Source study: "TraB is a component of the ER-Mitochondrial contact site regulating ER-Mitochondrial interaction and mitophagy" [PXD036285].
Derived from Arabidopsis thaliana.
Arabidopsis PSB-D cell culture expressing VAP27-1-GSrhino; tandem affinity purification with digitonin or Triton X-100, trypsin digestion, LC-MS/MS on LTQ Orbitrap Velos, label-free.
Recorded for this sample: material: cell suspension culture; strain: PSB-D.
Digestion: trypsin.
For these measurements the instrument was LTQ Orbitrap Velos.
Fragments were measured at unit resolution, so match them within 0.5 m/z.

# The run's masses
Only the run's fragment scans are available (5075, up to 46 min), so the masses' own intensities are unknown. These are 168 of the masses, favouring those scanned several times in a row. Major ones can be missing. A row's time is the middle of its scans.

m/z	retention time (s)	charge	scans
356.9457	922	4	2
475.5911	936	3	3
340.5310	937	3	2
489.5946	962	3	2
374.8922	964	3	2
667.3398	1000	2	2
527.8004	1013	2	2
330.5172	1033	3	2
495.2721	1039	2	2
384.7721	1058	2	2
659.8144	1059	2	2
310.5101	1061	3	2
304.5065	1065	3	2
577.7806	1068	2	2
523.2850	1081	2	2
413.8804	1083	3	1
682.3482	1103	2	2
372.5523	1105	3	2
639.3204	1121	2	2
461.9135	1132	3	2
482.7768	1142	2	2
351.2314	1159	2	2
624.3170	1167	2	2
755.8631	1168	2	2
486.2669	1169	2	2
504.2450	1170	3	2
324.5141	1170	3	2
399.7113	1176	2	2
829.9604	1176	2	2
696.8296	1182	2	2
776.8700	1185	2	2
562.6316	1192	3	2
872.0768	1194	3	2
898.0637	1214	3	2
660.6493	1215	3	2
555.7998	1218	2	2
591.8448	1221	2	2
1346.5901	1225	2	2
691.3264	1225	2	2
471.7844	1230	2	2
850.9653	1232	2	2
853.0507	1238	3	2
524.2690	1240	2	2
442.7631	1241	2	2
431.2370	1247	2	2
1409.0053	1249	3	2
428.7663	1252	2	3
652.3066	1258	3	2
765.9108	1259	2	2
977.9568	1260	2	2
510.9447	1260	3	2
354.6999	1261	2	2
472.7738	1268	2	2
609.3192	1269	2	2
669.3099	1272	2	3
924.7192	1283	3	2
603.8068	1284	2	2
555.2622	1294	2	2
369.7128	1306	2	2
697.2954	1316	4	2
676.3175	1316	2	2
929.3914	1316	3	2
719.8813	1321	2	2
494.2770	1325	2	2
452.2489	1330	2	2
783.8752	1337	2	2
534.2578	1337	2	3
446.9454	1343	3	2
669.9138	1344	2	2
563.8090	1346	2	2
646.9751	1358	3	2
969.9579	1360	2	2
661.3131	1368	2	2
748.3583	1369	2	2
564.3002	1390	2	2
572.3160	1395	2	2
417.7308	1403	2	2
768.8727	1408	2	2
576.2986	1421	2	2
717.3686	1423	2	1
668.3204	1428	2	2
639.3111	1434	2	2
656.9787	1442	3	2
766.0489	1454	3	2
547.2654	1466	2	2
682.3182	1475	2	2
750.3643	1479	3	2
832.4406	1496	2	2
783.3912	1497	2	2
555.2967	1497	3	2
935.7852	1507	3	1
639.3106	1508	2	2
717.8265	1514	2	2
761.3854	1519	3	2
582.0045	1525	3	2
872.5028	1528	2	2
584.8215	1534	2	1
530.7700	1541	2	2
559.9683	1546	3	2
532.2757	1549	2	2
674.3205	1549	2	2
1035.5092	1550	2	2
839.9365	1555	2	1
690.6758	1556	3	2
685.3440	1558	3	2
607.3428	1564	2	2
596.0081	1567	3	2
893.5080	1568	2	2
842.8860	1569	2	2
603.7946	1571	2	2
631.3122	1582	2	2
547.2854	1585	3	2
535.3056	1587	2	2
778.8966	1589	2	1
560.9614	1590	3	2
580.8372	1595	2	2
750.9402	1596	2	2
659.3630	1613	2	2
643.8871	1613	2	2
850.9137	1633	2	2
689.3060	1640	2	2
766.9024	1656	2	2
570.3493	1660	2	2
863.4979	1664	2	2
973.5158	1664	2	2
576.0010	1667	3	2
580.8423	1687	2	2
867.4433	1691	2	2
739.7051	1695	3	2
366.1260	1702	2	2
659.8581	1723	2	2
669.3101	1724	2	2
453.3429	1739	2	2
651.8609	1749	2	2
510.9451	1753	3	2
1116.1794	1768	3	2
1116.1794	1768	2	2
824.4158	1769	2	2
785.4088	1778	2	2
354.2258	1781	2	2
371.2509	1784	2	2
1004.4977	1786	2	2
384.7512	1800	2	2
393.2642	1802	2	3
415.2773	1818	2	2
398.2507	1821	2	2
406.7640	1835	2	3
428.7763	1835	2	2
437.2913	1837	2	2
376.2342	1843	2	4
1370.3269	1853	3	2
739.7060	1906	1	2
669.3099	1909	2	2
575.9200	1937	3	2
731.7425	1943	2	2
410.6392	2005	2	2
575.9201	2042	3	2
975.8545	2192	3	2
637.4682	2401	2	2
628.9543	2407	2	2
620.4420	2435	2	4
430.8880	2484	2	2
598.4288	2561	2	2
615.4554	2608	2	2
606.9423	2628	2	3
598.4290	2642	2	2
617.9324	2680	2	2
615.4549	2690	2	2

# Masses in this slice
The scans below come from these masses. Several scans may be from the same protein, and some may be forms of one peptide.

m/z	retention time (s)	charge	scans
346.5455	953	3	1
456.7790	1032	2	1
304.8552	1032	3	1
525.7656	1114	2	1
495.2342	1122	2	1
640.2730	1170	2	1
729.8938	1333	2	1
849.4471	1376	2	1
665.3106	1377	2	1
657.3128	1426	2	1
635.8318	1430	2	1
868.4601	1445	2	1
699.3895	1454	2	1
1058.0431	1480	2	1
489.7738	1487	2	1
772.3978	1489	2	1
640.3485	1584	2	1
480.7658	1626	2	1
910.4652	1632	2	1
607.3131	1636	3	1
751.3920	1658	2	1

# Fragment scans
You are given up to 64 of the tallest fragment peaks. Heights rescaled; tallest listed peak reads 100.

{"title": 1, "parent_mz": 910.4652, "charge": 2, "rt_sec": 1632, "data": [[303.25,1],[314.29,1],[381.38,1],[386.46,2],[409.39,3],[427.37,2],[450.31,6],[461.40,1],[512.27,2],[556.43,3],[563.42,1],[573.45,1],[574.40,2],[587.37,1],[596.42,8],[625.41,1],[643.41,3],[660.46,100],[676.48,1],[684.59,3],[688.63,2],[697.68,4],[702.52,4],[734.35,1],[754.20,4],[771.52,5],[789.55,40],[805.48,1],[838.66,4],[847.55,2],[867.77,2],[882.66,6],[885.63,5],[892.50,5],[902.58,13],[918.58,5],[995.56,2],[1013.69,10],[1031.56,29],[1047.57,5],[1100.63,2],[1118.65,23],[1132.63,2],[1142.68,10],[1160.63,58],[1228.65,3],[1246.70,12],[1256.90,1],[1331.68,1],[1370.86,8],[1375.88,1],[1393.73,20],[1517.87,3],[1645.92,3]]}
Putative peptide: ELAIFQSELEPIM(ox)QR (firm)
Fragment ions: y2 at 303.25; b3 at 314.29; b4-H2O at 409.39; b4 at 427.37; y3 at 450.31; b5-H2O at 556.43; y4 at 563.42; b5 at 574.40; y5-NH3 at 643.41; y5 at 660.46; b6-H2O at 684.59; y11^2+ at 697.68; b6 at 702.52; y12^2+ at 754.20; b7 or y6 at 789.55; y7-NH3 at 885.63; y7 at 902.58; b8 at 918.58; b9-H2O or y8-H2O at 1013.69; y8 or b9 at 1031.56; y9-H2O at 1100.63; y9 at 1118.65; a10 at 1132.63; b10-H2O at 1142.68; b10 at 1160.63; y10-H2O at 1228.65; y10 at 1246.70; b12 at 1370.86; y11 at 1393.73; b13 at 1517.87; b14 at 1645.92

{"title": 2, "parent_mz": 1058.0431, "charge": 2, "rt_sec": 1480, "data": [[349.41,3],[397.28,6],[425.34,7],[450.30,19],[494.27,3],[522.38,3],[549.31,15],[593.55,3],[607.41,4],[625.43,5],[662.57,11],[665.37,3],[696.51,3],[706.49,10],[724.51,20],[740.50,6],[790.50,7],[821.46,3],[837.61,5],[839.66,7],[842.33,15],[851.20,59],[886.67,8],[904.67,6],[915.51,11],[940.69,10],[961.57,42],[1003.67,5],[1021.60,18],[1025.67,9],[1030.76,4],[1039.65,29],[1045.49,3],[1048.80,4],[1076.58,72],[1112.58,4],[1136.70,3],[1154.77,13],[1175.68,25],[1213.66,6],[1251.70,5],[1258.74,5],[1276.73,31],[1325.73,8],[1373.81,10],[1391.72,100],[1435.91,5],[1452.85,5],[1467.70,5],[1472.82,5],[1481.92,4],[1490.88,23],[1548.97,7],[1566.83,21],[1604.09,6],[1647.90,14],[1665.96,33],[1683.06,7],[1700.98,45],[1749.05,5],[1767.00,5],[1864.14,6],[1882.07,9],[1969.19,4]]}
Putative peptide: AITEPLVDTVDGNQIVTDSK (firm)
Fragment ions: y3 at 349.41; b4-H2O at 397.28; y4 at 450.30; b5-H2O at 494.27; y5 at 549.31; b6-H2O at 607.41; b6 at 625.43; y6 at 662.57; b7-H2O at 706.49; b7 at 724.51; y7 at 790.50; b8-H2O at 821.46; b8 at 839.66; y16^2+ at 851.20; y8-H2O at 886.67; y8 at 904.67; y17^2+ at 915.51; b9 at 940.69; y9 at 961.57; b10-H2O at 1021.60; b10 at 1039.65; y10 at 1076.58; b11-H2O at 1136.70; b11 at 1154.77; y11 at 1175.68; y12-H2O at 1258.74; y12 at 1276.73; b13 at 1325.73; y13-H2O at 1373.81; y13 at 1391.72; b14-H2O at 1435.91; y14-H2O at 1472.82; y14 at 1490.88; b15-H2O at 1548.97; b15 at 1566.83; b16-H2O at 1647.90; b16 at 1665.96; y16-H2O at 1683.06; y16 at 1700.98; b17-H2O at 1749.05; b17 at 1767.00; b18-H2O at 1864.14; b18 at 1882.07; b19 at 1969.19

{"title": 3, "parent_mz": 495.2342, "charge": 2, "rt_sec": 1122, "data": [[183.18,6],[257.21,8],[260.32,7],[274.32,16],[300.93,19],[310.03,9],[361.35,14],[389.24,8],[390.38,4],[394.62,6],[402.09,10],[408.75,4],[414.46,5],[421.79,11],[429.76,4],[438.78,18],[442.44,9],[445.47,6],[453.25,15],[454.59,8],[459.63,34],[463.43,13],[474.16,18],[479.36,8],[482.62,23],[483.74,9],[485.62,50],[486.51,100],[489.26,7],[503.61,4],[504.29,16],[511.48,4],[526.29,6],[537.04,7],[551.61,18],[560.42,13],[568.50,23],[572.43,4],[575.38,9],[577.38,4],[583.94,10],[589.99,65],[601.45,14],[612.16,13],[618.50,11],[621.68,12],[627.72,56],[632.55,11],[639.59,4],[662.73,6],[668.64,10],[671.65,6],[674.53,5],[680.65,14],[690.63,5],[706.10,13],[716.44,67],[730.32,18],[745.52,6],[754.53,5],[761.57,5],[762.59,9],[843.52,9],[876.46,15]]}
Putative peptide: LC(cam)DDPEIK (firm)
Fragment ions: b2-NH3 at 257.21; y2 at 260.32; b2 at 274.32; a3 at 361.35; b3 at 389.24; y7^2+ at 438.78; b4 at 504.29; y5 at 601.45; y6 at 716.44; b6 at 730.32; b7 at 843.52; y7 at 876.46

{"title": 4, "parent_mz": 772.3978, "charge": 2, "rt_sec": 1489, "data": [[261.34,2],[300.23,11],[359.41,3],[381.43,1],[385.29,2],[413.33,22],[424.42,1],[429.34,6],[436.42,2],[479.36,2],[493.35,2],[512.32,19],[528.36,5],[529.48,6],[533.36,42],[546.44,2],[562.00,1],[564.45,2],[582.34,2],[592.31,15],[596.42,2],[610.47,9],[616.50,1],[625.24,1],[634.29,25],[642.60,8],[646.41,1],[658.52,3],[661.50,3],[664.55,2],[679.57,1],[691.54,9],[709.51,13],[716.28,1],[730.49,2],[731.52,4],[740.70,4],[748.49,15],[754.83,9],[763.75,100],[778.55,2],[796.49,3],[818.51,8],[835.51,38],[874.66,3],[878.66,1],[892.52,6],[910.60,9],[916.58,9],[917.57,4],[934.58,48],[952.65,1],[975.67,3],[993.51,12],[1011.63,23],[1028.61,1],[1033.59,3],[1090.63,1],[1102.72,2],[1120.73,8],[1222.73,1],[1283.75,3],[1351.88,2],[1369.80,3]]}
Putative peptide: IFYSVVSNTPNFR (firm)
Fragment ions: b4-H2O at 493.35; y4 at 533.36; b5-H2O at 592.31; b5 at 610.47; y5 at 634.29; y11^2+ at 642.60; b6-H2O at 691.54; b6 at 709.51; y6-H2O at 730.49; y6-NH3 at 731.52; y6 at 748.49; parent-H2O^2+ at 763.75; b7-H2O at 778.55; b7 at 796.49; y7-NH3 at 818.51; y7 at 835.51; b8-H2O at 892.52; b8 at 910.60; y8-H2O at 916.58; y8 at 934.58; b9-H2O at 993.51; b9 at 1011.63; y9 at 1033.59; b10-H2O at 1090.63; y10-H2O at 1102.72; y10 at 1120.73; b11 at 1222.73; y11 at 1283.75; b12-H2O at 1351.88; b12 at 1369.80

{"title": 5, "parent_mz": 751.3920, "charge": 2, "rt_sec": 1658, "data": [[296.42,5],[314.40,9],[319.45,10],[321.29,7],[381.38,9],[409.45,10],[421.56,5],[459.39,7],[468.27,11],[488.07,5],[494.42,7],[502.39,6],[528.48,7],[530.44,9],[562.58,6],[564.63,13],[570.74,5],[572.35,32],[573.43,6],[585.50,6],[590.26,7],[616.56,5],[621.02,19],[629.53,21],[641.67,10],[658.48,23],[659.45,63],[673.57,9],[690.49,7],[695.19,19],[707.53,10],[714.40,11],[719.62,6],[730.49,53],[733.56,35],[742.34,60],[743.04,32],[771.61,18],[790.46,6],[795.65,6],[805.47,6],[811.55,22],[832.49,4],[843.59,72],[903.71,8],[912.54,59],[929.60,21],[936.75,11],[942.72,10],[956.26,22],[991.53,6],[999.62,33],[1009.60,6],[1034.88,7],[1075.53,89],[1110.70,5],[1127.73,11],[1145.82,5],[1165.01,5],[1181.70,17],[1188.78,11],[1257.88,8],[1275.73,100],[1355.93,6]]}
Putative peptide: LLSIYTDDLFSSK (firm)
Fragment ions: b3-H2O at 296.42; b3 at 314.40; y3 at 321.29; b4-H2O at 409.45; y4 at 468.27; a5 at 562.58; b5-H2O at 572.35; y11-H2O^2+ at 629.53; b6-H2O at 673.57; y12^2+ at 695.19; parent-H2O^2+ at 742.34; y7 at 811.55; y8 at 912.54; y9 at 1075.53; b10 at 1181.70; y10 at 1188.78; y11 at 1275.73; b12 at 1355.93

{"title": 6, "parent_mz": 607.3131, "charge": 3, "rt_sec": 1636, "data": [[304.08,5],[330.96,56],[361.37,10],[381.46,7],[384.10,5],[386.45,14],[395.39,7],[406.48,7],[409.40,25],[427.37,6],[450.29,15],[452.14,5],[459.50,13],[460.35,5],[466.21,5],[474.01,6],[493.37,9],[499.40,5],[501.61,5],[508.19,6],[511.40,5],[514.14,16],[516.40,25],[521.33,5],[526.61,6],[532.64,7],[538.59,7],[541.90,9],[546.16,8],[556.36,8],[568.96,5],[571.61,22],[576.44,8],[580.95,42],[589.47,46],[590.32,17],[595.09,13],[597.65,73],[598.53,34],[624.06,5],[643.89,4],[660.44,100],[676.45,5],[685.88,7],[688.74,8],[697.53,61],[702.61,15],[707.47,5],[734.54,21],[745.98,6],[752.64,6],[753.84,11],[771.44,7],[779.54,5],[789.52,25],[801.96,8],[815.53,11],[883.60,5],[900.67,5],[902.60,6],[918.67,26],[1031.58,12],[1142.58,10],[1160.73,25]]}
Same neutral mass as scan 1, at another charge and at about the same time. The peaks in common include scan 1's b6, b8, b10, y3, y5, y7, y11^2+ and y12^2+.
Putative peptide: ELAIFQSELEPIM(ox)QR (firm)
Fragment ions: y5^2+ at 330.96; b4-H2O at 409.40; b4 at 427.37; y3 at 450.29; y8^2+ or b9^2+ at 516.40; b5-H2O at 556.36; b10^2+ at 580.95; y10^2+ at 624.06; y5 at 660.44; b12^2+ at 685.88; y11^2+ at 697.53; b6 at 702.61; y12^2+ at 753.84; y6 or b7 at 789.52; y7 at 902.60; b8 at 918.67; y8 or b9 at 1031.58; b10 at 1160.73

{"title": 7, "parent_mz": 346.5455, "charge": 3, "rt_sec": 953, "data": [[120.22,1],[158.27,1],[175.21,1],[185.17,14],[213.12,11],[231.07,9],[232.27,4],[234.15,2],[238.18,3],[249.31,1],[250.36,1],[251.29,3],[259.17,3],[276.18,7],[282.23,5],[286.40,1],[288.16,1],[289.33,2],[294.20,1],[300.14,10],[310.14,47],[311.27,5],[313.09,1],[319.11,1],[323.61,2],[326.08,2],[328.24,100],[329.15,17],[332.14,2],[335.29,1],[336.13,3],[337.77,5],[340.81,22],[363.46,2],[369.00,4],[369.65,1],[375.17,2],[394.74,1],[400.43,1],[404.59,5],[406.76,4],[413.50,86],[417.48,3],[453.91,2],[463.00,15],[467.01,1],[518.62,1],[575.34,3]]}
Putative peptide: LVHLGTNKR (good)
Fragment ions: a2 at 185.17; b2 at 213.12; b3-H2O at 332.14; parent-H2O^3+ at 340.81; y7^2+ at 413.50; y8^2+ at 463.00; y5 at 575.34

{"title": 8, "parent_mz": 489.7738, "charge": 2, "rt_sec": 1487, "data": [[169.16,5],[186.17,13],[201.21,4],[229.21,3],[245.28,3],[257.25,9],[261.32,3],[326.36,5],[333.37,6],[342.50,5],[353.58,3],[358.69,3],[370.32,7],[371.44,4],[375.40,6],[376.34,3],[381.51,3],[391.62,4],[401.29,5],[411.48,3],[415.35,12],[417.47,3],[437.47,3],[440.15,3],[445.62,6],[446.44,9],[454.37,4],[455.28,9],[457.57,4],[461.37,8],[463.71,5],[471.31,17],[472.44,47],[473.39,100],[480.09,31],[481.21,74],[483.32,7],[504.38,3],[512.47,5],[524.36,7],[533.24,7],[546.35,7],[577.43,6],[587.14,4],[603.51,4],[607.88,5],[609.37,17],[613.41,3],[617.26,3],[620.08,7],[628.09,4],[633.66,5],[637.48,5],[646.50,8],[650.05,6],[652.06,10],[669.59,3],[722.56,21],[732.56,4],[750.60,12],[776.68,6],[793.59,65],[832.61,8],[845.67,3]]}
Putative peptide: GQALYLWK (firm)
Fragment ions: b2-NH3 at 169.16; b2 at 186.17; a3 at 229.21; b3 at 257.25; y2 at 333.37; b4 at 370.32; y3 at 446.44; parent-H2O^2+ at 481.21; y4 at 609.37; b6 at 646.50; y5 at 722.56; y6 at 793.59; b7 at 832.61

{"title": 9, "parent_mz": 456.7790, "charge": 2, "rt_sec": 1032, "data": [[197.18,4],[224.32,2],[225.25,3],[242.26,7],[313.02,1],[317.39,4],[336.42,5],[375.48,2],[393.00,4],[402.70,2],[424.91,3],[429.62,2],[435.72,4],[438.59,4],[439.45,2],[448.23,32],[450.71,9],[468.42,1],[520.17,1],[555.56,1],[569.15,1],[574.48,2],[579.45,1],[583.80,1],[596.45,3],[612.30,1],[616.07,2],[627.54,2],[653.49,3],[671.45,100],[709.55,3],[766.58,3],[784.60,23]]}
Putative peptide: KLPQEIGK (firm)
Fragment ions: b2-NH3 at 225.25; b2 at 242.26; y3 at 317.39; y6^2+ at 336.42; y7^2+ at 393.00; parent-H2O^2+ at 448.23; b5 at 596.45; y6-H2O at 653.49; y6 at 671.45; b6 at 709.55; y7 at 784.60

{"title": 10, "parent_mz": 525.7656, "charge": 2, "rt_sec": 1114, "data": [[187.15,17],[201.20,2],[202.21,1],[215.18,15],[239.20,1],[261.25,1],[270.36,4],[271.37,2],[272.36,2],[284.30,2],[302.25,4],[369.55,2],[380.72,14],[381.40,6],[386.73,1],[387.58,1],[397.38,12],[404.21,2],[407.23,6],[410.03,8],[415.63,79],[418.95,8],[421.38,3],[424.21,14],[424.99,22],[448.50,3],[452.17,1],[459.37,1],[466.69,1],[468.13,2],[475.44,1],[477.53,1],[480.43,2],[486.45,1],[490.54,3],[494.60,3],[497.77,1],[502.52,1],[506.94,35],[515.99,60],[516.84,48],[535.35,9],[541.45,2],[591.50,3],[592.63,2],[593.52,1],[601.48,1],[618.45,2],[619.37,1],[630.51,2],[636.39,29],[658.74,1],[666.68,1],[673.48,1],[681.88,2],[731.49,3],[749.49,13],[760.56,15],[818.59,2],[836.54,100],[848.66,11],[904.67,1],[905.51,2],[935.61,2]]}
Putative peptide: TLSITNC(cam)NK (firm)
Fragment ions: a2 at 187.15; b2 at 215.18; b3-H2O at 284.30; b3 at 302.25; b4-H2O at 397.38; y7^2+ at 418.95; y3 at 421.38; y4 at 535.35; y5-H2O at 618.45; b6 at 630.51; y5 at 636.39; y6-H2O at 731.49; y6 at 749.49; y7-H2O at 818.59; y7 at 836.54

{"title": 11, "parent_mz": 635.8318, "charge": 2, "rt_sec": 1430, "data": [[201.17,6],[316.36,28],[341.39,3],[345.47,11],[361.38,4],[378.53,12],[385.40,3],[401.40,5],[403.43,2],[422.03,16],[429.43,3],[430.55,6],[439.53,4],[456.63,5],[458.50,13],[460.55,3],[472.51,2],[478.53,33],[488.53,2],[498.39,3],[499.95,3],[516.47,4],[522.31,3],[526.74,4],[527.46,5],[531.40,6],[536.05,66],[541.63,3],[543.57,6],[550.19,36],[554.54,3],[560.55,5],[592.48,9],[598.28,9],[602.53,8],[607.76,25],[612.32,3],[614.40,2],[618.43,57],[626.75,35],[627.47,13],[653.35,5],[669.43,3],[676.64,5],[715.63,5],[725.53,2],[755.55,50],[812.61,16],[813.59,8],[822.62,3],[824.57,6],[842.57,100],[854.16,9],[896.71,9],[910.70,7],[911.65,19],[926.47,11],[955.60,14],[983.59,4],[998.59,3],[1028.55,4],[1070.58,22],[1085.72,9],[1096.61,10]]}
Putative peptide: SLDISHC(cam)LGLR (firm)
Fragment ions: b2 at 201.17; b3 at 316.36; y3 at 345.47; y6^2+ at 378.53; a4 at 401.40; y7^2+ at 422.03; b4 at 429.43; y4 at 458.50; y8^2+ at 478.53; b5-H2O at 498.39; b5 at 516.47; y9^2+ at 536.05; y10^2+ at 592.48; y5 at 618.43; parent-H2O^2+ at 626.75; b6 at 653.35; y6 at 755.55; y7-H2O at 824.57; y7 at 842.57; b8 at 926.47; y8 at 955.60; b9 at 983.59; y9 at 1070.58; b10 at 1096.61

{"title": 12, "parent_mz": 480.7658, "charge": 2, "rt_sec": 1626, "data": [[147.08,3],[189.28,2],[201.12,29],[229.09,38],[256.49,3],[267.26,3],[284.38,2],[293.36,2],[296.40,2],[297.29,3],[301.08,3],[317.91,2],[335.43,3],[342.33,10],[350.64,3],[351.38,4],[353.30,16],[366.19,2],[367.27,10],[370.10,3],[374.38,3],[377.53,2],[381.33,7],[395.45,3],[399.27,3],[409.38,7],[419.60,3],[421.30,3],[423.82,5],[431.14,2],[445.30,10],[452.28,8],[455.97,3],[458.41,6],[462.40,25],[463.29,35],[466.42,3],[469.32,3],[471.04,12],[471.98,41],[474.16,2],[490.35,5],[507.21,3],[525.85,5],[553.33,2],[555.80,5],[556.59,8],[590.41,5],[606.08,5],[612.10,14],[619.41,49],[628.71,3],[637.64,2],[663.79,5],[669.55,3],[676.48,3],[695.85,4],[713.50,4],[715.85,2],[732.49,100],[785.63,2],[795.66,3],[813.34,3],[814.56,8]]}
Putative peptide: DLLEELTK (good)
Fragment ions: y1 at 147.08; a2 at 201.12; b2 at 229.09; b3 at 342.33; parent-H2O^2+ at 471.98; y4 at 490.35; y5 at 619.41; b6 at 713.50; y6 at 732.49; b7 at 814.56

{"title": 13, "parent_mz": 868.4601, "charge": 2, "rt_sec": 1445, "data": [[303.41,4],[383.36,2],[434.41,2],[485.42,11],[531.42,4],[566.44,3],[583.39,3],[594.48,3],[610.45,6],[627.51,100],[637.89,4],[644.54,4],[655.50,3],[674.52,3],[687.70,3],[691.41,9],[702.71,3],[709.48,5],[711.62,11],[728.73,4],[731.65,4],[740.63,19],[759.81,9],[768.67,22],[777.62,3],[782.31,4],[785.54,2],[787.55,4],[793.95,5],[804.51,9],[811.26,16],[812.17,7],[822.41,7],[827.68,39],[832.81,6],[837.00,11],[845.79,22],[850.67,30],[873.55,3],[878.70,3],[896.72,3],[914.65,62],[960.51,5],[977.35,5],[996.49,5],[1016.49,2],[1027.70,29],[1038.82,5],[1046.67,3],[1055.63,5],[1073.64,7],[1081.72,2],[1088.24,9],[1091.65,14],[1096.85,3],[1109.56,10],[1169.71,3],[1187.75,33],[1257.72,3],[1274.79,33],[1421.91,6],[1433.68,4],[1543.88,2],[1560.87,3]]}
Putative peptide: LSNFSC(cam)LSSLPNLKR (firm)
Fragment ions: y2 at 303.41; a4 at 434.41; b5-H2O at 531.42; y10^2+ at 594.48; y5-NH3 at 610.45; y5 at 627.51; y11^2+ at 637.89; b6-H2O at 691.41; b6 at 709.48; y12^2+ at 711.62; y6 at 740.63; y13^2+ at 768.67; b7-H2O at 804.51; b7 at 822.41; y7 at 827.68; y8-H2O at 896.72; y8 at 914.65; b9 at 996.49; y9 at 1027.70; a10 at 1081.72; b10-H2O at 1091.65; b10 at 1109.56; y10-H2O at 1169.71; y10 at 1187.75; y11-NH3 at 1257.72; y11 at 1274.79; y12 at 1421.91; b13 at 1433.68; b14-H2O at 1543.88

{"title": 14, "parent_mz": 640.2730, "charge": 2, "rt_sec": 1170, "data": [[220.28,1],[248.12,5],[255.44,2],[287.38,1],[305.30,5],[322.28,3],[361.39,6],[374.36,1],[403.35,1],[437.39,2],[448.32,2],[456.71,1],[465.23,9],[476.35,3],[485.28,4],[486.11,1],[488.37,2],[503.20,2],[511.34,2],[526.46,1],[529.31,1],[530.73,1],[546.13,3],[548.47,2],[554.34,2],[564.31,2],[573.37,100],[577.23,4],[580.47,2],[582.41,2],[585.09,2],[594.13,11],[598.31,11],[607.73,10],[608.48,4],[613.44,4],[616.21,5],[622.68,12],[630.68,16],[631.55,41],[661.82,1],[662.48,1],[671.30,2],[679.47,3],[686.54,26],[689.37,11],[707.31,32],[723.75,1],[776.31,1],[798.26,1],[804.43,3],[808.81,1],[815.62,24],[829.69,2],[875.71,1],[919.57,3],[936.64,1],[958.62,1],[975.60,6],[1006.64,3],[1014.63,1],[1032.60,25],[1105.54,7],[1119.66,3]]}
Putative peptide: C(cam)SGC(cam)ELPDSVR (firm)
Fragment ions: b2 at 248.12; b3 at 305.30; y3 at 361.39; b4 at 465.23; y4 at 476.35; y5 at 573.37; b5 at 594.13; parent-H2O^2+ at 631.55; a6 at 679.47; y6 at 686.54; b6-H2O at 689.37; b6 at 707.31; b7 at 804.43; y7 at 815.62; b8 at 919.57; y8 at 975.60; b9 at 1006.64; y9 at 1032.60; b10 at 1105.54; y10 at 1119.66

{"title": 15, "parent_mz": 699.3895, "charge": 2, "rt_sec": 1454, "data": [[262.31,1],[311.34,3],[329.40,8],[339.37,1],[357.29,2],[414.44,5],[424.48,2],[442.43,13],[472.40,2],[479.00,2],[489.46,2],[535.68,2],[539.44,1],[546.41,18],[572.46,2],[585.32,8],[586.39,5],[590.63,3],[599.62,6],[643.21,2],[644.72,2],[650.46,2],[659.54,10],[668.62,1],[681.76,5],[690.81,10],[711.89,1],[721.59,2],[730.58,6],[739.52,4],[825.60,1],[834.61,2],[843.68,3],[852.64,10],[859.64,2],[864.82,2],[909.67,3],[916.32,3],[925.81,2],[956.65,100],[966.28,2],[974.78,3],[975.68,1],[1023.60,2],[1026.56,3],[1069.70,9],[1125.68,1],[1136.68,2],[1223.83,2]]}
Putative peptide: LSQLPEAIGNLSR (firm)
Fragment ions: y2 at 262.31; b3-H2O at 311.34; b3 at 329.40; a4 at 414.44; b4 at 442.43; y9^2+ at 479.00; y4 at 489.46; b5 at 539.44; y5 at 546.41; y11-H2O^2+ at 590.63; y11^2+ at 599.62; y12^2+ at 643.21; b6-H2O at 650.46; y6 at 659.54; parent-H2O^2+ at 690.81; y7 at 730.58; b7 at 739.52; b8-H2O at 834.61; b8 at 852.64; y8 at 859.64; b9 at 909.67; y9 at 956.65; y10 at 1069.70; b11 at 1136.68; b12 at 1223.83

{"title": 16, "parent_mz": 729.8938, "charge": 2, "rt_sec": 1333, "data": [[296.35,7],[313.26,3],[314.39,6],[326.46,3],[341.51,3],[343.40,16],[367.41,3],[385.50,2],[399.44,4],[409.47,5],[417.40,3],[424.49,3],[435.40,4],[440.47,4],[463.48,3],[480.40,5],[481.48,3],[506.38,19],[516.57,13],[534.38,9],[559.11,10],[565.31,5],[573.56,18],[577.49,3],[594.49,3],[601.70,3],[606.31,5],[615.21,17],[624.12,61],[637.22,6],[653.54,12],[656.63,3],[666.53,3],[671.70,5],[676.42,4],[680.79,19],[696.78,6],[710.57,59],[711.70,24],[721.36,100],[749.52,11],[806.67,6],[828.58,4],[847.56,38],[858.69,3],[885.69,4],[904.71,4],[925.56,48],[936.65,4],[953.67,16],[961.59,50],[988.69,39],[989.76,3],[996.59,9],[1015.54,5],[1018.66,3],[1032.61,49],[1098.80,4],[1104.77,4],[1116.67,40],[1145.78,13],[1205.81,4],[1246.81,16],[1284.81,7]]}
Putative peptide: VLTIANHGFYPAR (firm)
Fragment ions: b3-H2O at 296.35; b3 at 314.39; y3 at 343.40; a4 at 399.44; b4-H2O at 409.47; y7^2+ at 424.49; b5-H2O at 480.40; y4 at 506.38; b10^2+ at 559.11; y10^2+ at 573.56; b6-H2O at 594.49; y11-H2O^2+ at 615.21; y11^2+ at 624.12; y5 at 653.54; y12^2+ at 680.79; y6 at 710.57; y6 isotope at 711.70; parent-H2O^2+ at 721.36; b7 at 749.52; b8 at 806.67; y7 at 847.56; b9-NH3 at 936.65; b9 at 953.67; y8 at 961.59; y9-NH3 at 1015.54; y9 at 1032.61; b10-H2O at 1098.80; b10 at 1116.67; y10 at 1145.78; y11 at 1246.81; b12 at 1284.81

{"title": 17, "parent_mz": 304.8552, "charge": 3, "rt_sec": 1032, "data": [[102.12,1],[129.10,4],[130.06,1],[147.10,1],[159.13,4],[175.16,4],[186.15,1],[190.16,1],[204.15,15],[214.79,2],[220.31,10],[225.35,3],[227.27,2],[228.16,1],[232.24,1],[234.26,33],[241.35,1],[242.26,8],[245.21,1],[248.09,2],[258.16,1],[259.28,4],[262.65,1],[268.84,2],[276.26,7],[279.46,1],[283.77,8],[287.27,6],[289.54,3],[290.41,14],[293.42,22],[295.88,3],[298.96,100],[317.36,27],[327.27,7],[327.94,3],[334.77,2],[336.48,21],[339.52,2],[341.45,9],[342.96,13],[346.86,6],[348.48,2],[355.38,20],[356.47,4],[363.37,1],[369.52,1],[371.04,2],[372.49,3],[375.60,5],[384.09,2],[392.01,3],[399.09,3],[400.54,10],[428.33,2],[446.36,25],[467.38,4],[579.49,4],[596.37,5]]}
Same neutral mass as scan 9, at another charge and at about the same time. Recurring here: that scan's b2, b5, y3 and y6^2+.
Putative peptide: KLPQEIGK (firm)
Fragment ions: y3^2+ at 159.13; y2 at 204.15; b4^2+ at 234.26; b2 at 242.26; y3 at 317.36; y6^2+ at 336.48; b6^2+ at 355.38; y4-H2O at 428.33; y4 at 446.36; b4 at 467.38; b5 at 596.37

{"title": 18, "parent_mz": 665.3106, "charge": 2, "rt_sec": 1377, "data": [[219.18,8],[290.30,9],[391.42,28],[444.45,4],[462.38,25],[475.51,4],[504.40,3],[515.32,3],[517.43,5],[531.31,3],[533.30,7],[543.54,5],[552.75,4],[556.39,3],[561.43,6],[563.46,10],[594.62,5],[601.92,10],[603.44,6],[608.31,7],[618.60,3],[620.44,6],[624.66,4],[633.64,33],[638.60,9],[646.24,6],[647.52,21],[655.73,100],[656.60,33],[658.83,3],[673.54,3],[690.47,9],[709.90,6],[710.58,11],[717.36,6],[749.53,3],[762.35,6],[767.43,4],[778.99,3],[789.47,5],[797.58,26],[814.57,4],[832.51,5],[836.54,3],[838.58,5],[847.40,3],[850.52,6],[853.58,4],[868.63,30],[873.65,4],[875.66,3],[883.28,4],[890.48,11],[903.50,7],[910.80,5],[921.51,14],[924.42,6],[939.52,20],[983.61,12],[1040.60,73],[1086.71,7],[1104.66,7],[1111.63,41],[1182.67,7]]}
Putative peptide: M(ox)AAGDASFTAPFK (firm)
Fragment ions: b2 at 219.18; b3 at 290.30; y3 at 391.42; y4 or b5 at 462.38; b6-H2O at 515.32; b6 at 533.30; y11^2+ at 556.39; y5 at 563.46; b7 at 620.44; y6 at 710.58; b8-H2O at 749.53; b8 at 767.43; y7 at 797.58; y8 at 868.63; b10-H2O at 921.51; b10 at 939.52; y9 at 983.61; y10 at 1040.60; y11 at 1111.63; y12 at 1182.67

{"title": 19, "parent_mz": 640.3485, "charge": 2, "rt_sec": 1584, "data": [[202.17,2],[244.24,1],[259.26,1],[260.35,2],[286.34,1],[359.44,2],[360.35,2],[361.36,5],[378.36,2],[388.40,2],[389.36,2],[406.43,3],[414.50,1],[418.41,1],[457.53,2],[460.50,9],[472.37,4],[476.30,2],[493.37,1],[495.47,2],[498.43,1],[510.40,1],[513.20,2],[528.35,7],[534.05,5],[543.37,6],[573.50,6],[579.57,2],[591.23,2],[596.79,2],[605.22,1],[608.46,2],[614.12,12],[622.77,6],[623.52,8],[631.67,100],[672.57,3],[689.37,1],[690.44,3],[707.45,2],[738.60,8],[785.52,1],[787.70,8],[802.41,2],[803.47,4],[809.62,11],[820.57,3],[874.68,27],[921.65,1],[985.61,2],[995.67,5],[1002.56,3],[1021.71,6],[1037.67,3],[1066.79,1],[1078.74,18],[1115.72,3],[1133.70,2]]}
Putative peptide: SNGFSDVITVLK (firm)
Fragment ions: y2 at 260.35; y3 at 359.44; a4 at 378.36; b4-NH3 at 389.36; b4 at 406.43; y4 at 460.50; y5 at 573.50; parent-H2O^2+ at 631.67; y6 at 672.57; b7-NH3 at 690.44; b7 at 707.45; y7 at 787.70; b8-NH3 at 803.47; b8 at 820.57; y8 at 874.68; b10-H2O at 1002.56; y9 at 1021.71; y10 at 1078.74; b11-H2O at 1115.72; b11 at 1133.70

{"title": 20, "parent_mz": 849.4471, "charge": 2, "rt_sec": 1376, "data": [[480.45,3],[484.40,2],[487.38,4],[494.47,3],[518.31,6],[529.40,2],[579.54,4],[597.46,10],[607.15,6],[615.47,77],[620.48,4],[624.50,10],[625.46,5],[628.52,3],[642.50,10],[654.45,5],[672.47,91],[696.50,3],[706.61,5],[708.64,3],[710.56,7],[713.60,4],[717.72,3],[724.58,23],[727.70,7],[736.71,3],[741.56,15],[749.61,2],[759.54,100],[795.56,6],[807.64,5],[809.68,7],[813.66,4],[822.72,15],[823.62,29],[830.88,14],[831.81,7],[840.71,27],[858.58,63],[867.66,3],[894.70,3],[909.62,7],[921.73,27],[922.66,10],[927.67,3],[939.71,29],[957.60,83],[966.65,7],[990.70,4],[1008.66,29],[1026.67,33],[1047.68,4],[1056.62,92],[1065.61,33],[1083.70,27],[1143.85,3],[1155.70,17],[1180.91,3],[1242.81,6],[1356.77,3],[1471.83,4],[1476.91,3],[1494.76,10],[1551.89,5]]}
Putative peptide: LLDNSVVVVSGPPGC(cam)GK (firm)
Fragment ions: y5 at 518.31; y6-H2O at 597.46; y6 at 615.47; b6-H2O at 624.50; b6 at 642.50; y7-H2O at 654.45; y7 at 672.47; a7 at 713.60; b7-NH3 at 724.58; b7 at 741.56; y8 at 759.54; b8-H2O at 822.72; b8-NH3 at 823.62; y9 at 858.58; b9-H2O at 921.73; b9 at 939.71; y10 at 957.60; b10-H2O at 1008.66; b10 at 1026.67; y11 at 1056.62; b11 at 1083.70; y12 at 1155.70; b12 at 1180.91; y13 at 1242.81; y14 at 1356.77; y15 at 1471.83; b15-H2O at 1476.91; b15 at 1494.76; b16 at 1551.89

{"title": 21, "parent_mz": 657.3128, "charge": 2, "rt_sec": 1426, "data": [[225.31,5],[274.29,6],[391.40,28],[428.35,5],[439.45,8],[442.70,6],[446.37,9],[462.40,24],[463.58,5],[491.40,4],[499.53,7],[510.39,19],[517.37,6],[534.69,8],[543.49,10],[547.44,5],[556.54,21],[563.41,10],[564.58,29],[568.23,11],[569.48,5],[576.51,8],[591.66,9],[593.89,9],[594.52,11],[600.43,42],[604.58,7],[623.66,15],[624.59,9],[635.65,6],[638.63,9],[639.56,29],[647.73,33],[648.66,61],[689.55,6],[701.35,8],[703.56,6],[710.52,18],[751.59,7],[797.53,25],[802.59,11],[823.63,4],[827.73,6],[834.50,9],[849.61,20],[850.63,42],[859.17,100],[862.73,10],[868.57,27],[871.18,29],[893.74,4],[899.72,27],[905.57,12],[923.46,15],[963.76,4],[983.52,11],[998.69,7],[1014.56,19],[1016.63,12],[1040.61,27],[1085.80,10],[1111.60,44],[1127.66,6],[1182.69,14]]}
Against scan 18, this peptide measures about 16.00 Da lighter. Shared peaks include scan 18's y6, y7, y8, y9, y10, y11, y11^2+ and y12. Shifted by that mass: that scan's b3 to 274.29, b6 to 517.37, b8 to 751.59, b10 to 923.46.
Putative peptide: MAAGDASFTAPFK (firm)
Fragment ions: b3 at 274.29; y3 at 391.40; b5-H2O at 428.35; b5 at 446.37; y4 at 462.40; y4 isotope at 463.58; b6 at 517.37; y11-H2O^2+ at 547.44; y11^2+ at 556.54; y5 at 563.41; parent-H2O^2+ at 648.66; y6 at 710.52; b8 at 751.59; y7 at 797.53; b9-H2O at 834.50; y8 at 868.57; b10-H2O at 905.57; b10 at 923.46; y9 at 983.52; y10 at 1040.61; y11 at 1111.60; y12 at 1182.69

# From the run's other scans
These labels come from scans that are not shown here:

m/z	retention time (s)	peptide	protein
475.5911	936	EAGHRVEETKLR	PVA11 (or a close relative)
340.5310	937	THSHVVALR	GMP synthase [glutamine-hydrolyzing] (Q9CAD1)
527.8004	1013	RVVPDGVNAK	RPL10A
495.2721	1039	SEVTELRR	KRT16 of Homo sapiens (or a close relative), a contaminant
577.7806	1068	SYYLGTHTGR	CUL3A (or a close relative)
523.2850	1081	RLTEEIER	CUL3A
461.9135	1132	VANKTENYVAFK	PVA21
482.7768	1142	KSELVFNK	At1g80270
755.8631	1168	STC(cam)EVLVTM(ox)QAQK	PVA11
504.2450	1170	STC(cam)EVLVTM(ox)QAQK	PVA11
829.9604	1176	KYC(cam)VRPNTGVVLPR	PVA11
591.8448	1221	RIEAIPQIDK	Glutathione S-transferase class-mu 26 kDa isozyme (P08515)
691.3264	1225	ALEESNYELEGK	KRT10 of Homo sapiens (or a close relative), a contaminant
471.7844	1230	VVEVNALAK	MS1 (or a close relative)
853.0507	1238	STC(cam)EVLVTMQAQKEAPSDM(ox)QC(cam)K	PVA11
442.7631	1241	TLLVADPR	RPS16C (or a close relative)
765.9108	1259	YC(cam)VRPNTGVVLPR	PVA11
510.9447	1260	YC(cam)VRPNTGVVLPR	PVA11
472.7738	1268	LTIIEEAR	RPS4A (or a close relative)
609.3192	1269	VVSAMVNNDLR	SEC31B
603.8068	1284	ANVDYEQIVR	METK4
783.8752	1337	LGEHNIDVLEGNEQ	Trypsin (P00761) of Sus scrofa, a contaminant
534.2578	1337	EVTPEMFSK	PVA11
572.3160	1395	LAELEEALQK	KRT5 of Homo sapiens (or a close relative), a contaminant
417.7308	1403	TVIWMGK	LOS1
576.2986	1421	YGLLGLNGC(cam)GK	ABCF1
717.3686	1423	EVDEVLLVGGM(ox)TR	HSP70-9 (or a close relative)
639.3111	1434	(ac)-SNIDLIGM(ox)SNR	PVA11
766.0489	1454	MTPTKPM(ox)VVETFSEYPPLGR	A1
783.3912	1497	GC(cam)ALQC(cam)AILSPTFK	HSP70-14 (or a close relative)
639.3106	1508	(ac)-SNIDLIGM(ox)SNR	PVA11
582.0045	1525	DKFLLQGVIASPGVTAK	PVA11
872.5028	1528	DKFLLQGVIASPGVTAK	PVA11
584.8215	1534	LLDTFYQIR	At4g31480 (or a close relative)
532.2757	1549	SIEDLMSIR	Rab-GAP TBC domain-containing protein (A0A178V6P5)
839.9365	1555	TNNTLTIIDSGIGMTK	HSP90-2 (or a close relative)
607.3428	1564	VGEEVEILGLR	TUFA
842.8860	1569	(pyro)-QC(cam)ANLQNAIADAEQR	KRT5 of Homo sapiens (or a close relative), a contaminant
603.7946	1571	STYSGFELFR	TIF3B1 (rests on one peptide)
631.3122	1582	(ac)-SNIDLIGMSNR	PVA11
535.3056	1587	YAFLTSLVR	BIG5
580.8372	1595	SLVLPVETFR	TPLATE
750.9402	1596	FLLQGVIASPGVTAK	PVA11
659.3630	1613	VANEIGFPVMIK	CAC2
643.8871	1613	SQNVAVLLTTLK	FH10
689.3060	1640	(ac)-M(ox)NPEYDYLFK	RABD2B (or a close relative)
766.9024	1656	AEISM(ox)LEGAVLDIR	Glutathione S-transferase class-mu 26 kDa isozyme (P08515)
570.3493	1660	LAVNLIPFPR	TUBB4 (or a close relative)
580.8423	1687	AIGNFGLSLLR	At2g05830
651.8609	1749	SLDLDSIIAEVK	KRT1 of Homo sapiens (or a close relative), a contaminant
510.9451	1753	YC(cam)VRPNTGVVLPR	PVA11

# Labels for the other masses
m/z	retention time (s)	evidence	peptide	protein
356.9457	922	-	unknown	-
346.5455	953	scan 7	LVHLGTNKR	At5g66910
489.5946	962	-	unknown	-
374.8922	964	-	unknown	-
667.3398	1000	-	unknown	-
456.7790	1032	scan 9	KLPQEIGK	At5g66910 (or a close relative)
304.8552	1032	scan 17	KLPQEIGK	At5g66910 (or a close relative)
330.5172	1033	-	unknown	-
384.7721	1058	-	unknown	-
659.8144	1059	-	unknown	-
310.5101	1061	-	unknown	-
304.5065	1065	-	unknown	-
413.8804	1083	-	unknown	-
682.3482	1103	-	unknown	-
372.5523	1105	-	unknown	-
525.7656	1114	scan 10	TLSITNC(cam)NK	At5g66910 (or a close relative)
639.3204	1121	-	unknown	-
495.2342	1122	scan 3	LC(cam)DDPEIK	a variant or close relative of At5g66910
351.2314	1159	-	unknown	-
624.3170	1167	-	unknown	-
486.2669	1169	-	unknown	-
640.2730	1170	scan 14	C(cam)SGC(cam)ELPDSVR	At5g66910
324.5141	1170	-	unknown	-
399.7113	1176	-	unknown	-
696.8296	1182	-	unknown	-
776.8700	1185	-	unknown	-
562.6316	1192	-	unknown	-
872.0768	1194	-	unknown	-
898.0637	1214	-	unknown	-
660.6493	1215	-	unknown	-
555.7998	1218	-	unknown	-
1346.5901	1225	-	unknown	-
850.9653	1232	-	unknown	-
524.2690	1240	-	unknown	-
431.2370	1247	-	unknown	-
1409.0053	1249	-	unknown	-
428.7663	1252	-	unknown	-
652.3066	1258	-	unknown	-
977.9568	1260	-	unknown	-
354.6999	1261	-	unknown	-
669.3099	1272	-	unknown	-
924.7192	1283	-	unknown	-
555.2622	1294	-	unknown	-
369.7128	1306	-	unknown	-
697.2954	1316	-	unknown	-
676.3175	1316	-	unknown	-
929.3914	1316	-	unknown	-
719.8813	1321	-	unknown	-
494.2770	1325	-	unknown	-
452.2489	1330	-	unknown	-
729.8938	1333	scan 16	VLTIANHGFYPAR	At5g66910
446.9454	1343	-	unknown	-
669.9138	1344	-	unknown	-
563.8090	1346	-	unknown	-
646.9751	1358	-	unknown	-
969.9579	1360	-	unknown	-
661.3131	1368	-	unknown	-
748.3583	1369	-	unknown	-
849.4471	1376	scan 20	LLDNSVVVVSGPPGC(cam)GK	At5g66910
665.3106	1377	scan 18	M(ox)AAGDASFTAPFK	PRMT12
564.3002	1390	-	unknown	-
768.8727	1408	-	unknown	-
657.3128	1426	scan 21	MAAGDASFTAPFK	PRMT12
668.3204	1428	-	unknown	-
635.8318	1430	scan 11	SLDISHC(cam)LGLR	At5g66910
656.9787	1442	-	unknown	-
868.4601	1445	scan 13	LSNFSC(cam)LSSLPNLKR	At5g66910 (or a close relative)
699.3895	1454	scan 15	LSQLPEAIGNLSR	At5g66910 (or a close relative)
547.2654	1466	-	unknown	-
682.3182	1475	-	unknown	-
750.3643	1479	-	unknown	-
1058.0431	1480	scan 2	AITEPLVDTVDGNQIVTDSK	PRMT12
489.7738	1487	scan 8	GQALYLWK	At5g66910
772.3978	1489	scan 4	IFYSVVSNTPNFR	At5g66910
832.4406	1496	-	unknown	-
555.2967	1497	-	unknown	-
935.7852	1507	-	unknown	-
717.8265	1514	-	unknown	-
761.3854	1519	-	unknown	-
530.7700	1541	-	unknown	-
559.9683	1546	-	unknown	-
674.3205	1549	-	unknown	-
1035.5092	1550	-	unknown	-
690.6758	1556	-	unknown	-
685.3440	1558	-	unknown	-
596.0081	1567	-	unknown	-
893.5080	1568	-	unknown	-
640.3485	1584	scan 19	SNGFSDVITVLK	PRMT12
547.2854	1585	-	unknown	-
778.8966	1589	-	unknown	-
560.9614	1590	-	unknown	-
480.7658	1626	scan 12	DLLEELTK	At5g66910
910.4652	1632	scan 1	ELAIFQSELEPIM(ox)QR	At5g66910
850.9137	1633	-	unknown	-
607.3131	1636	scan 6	ELAIFQSELEPIM(ox)QR	At5g66910
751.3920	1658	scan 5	LLSIYTDDLFSSK	At5g66910
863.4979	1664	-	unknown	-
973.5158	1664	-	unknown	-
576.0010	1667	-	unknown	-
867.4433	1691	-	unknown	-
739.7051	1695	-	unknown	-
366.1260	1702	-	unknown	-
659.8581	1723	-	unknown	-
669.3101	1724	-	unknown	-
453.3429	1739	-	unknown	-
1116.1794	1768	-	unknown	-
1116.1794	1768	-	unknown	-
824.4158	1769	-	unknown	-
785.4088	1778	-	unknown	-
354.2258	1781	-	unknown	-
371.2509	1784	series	probably an ethoxylated polymer, one of a series 44.026 Da apart in neutral mass	-
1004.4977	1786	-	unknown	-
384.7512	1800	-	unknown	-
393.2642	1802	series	probably an ethoxylated polymer, one of a series 44.026 Da apart in neutral mass	-
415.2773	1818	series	probably an ethoxylated polymer, one of a series 44.026 Da apart in neutral mass	-
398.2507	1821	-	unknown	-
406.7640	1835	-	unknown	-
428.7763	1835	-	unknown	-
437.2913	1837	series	probably an ethoxylated polymer, one of a series 44.026 Da apart in neutral mass	-
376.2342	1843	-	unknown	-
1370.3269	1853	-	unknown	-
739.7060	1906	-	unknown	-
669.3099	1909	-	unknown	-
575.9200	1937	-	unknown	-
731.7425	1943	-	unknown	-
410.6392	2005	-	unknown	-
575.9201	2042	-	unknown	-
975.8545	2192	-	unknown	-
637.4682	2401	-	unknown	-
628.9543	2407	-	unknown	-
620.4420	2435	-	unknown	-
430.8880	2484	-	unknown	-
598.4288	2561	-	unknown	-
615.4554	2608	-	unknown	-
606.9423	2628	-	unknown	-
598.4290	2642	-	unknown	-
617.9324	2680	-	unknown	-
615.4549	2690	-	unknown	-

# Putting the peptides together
- Scans 1, 3, 4, 5, 6, 7, 8, 9, 10, 11, 12, 13, 14, 15, 16, 17 and 20: 15 peptides of Probable disease resistance protein At5g66910 (At5g66910, Q9FKZ0) or of its close relatives.
- Scans 2, 18, 19 and 21: 3 peptides of Probable protein arginine N-methyltransferase 1.2 (PRMT12, O82210). These scans cover residues 127-138, 226-245 and 255-267 of its 366 residues.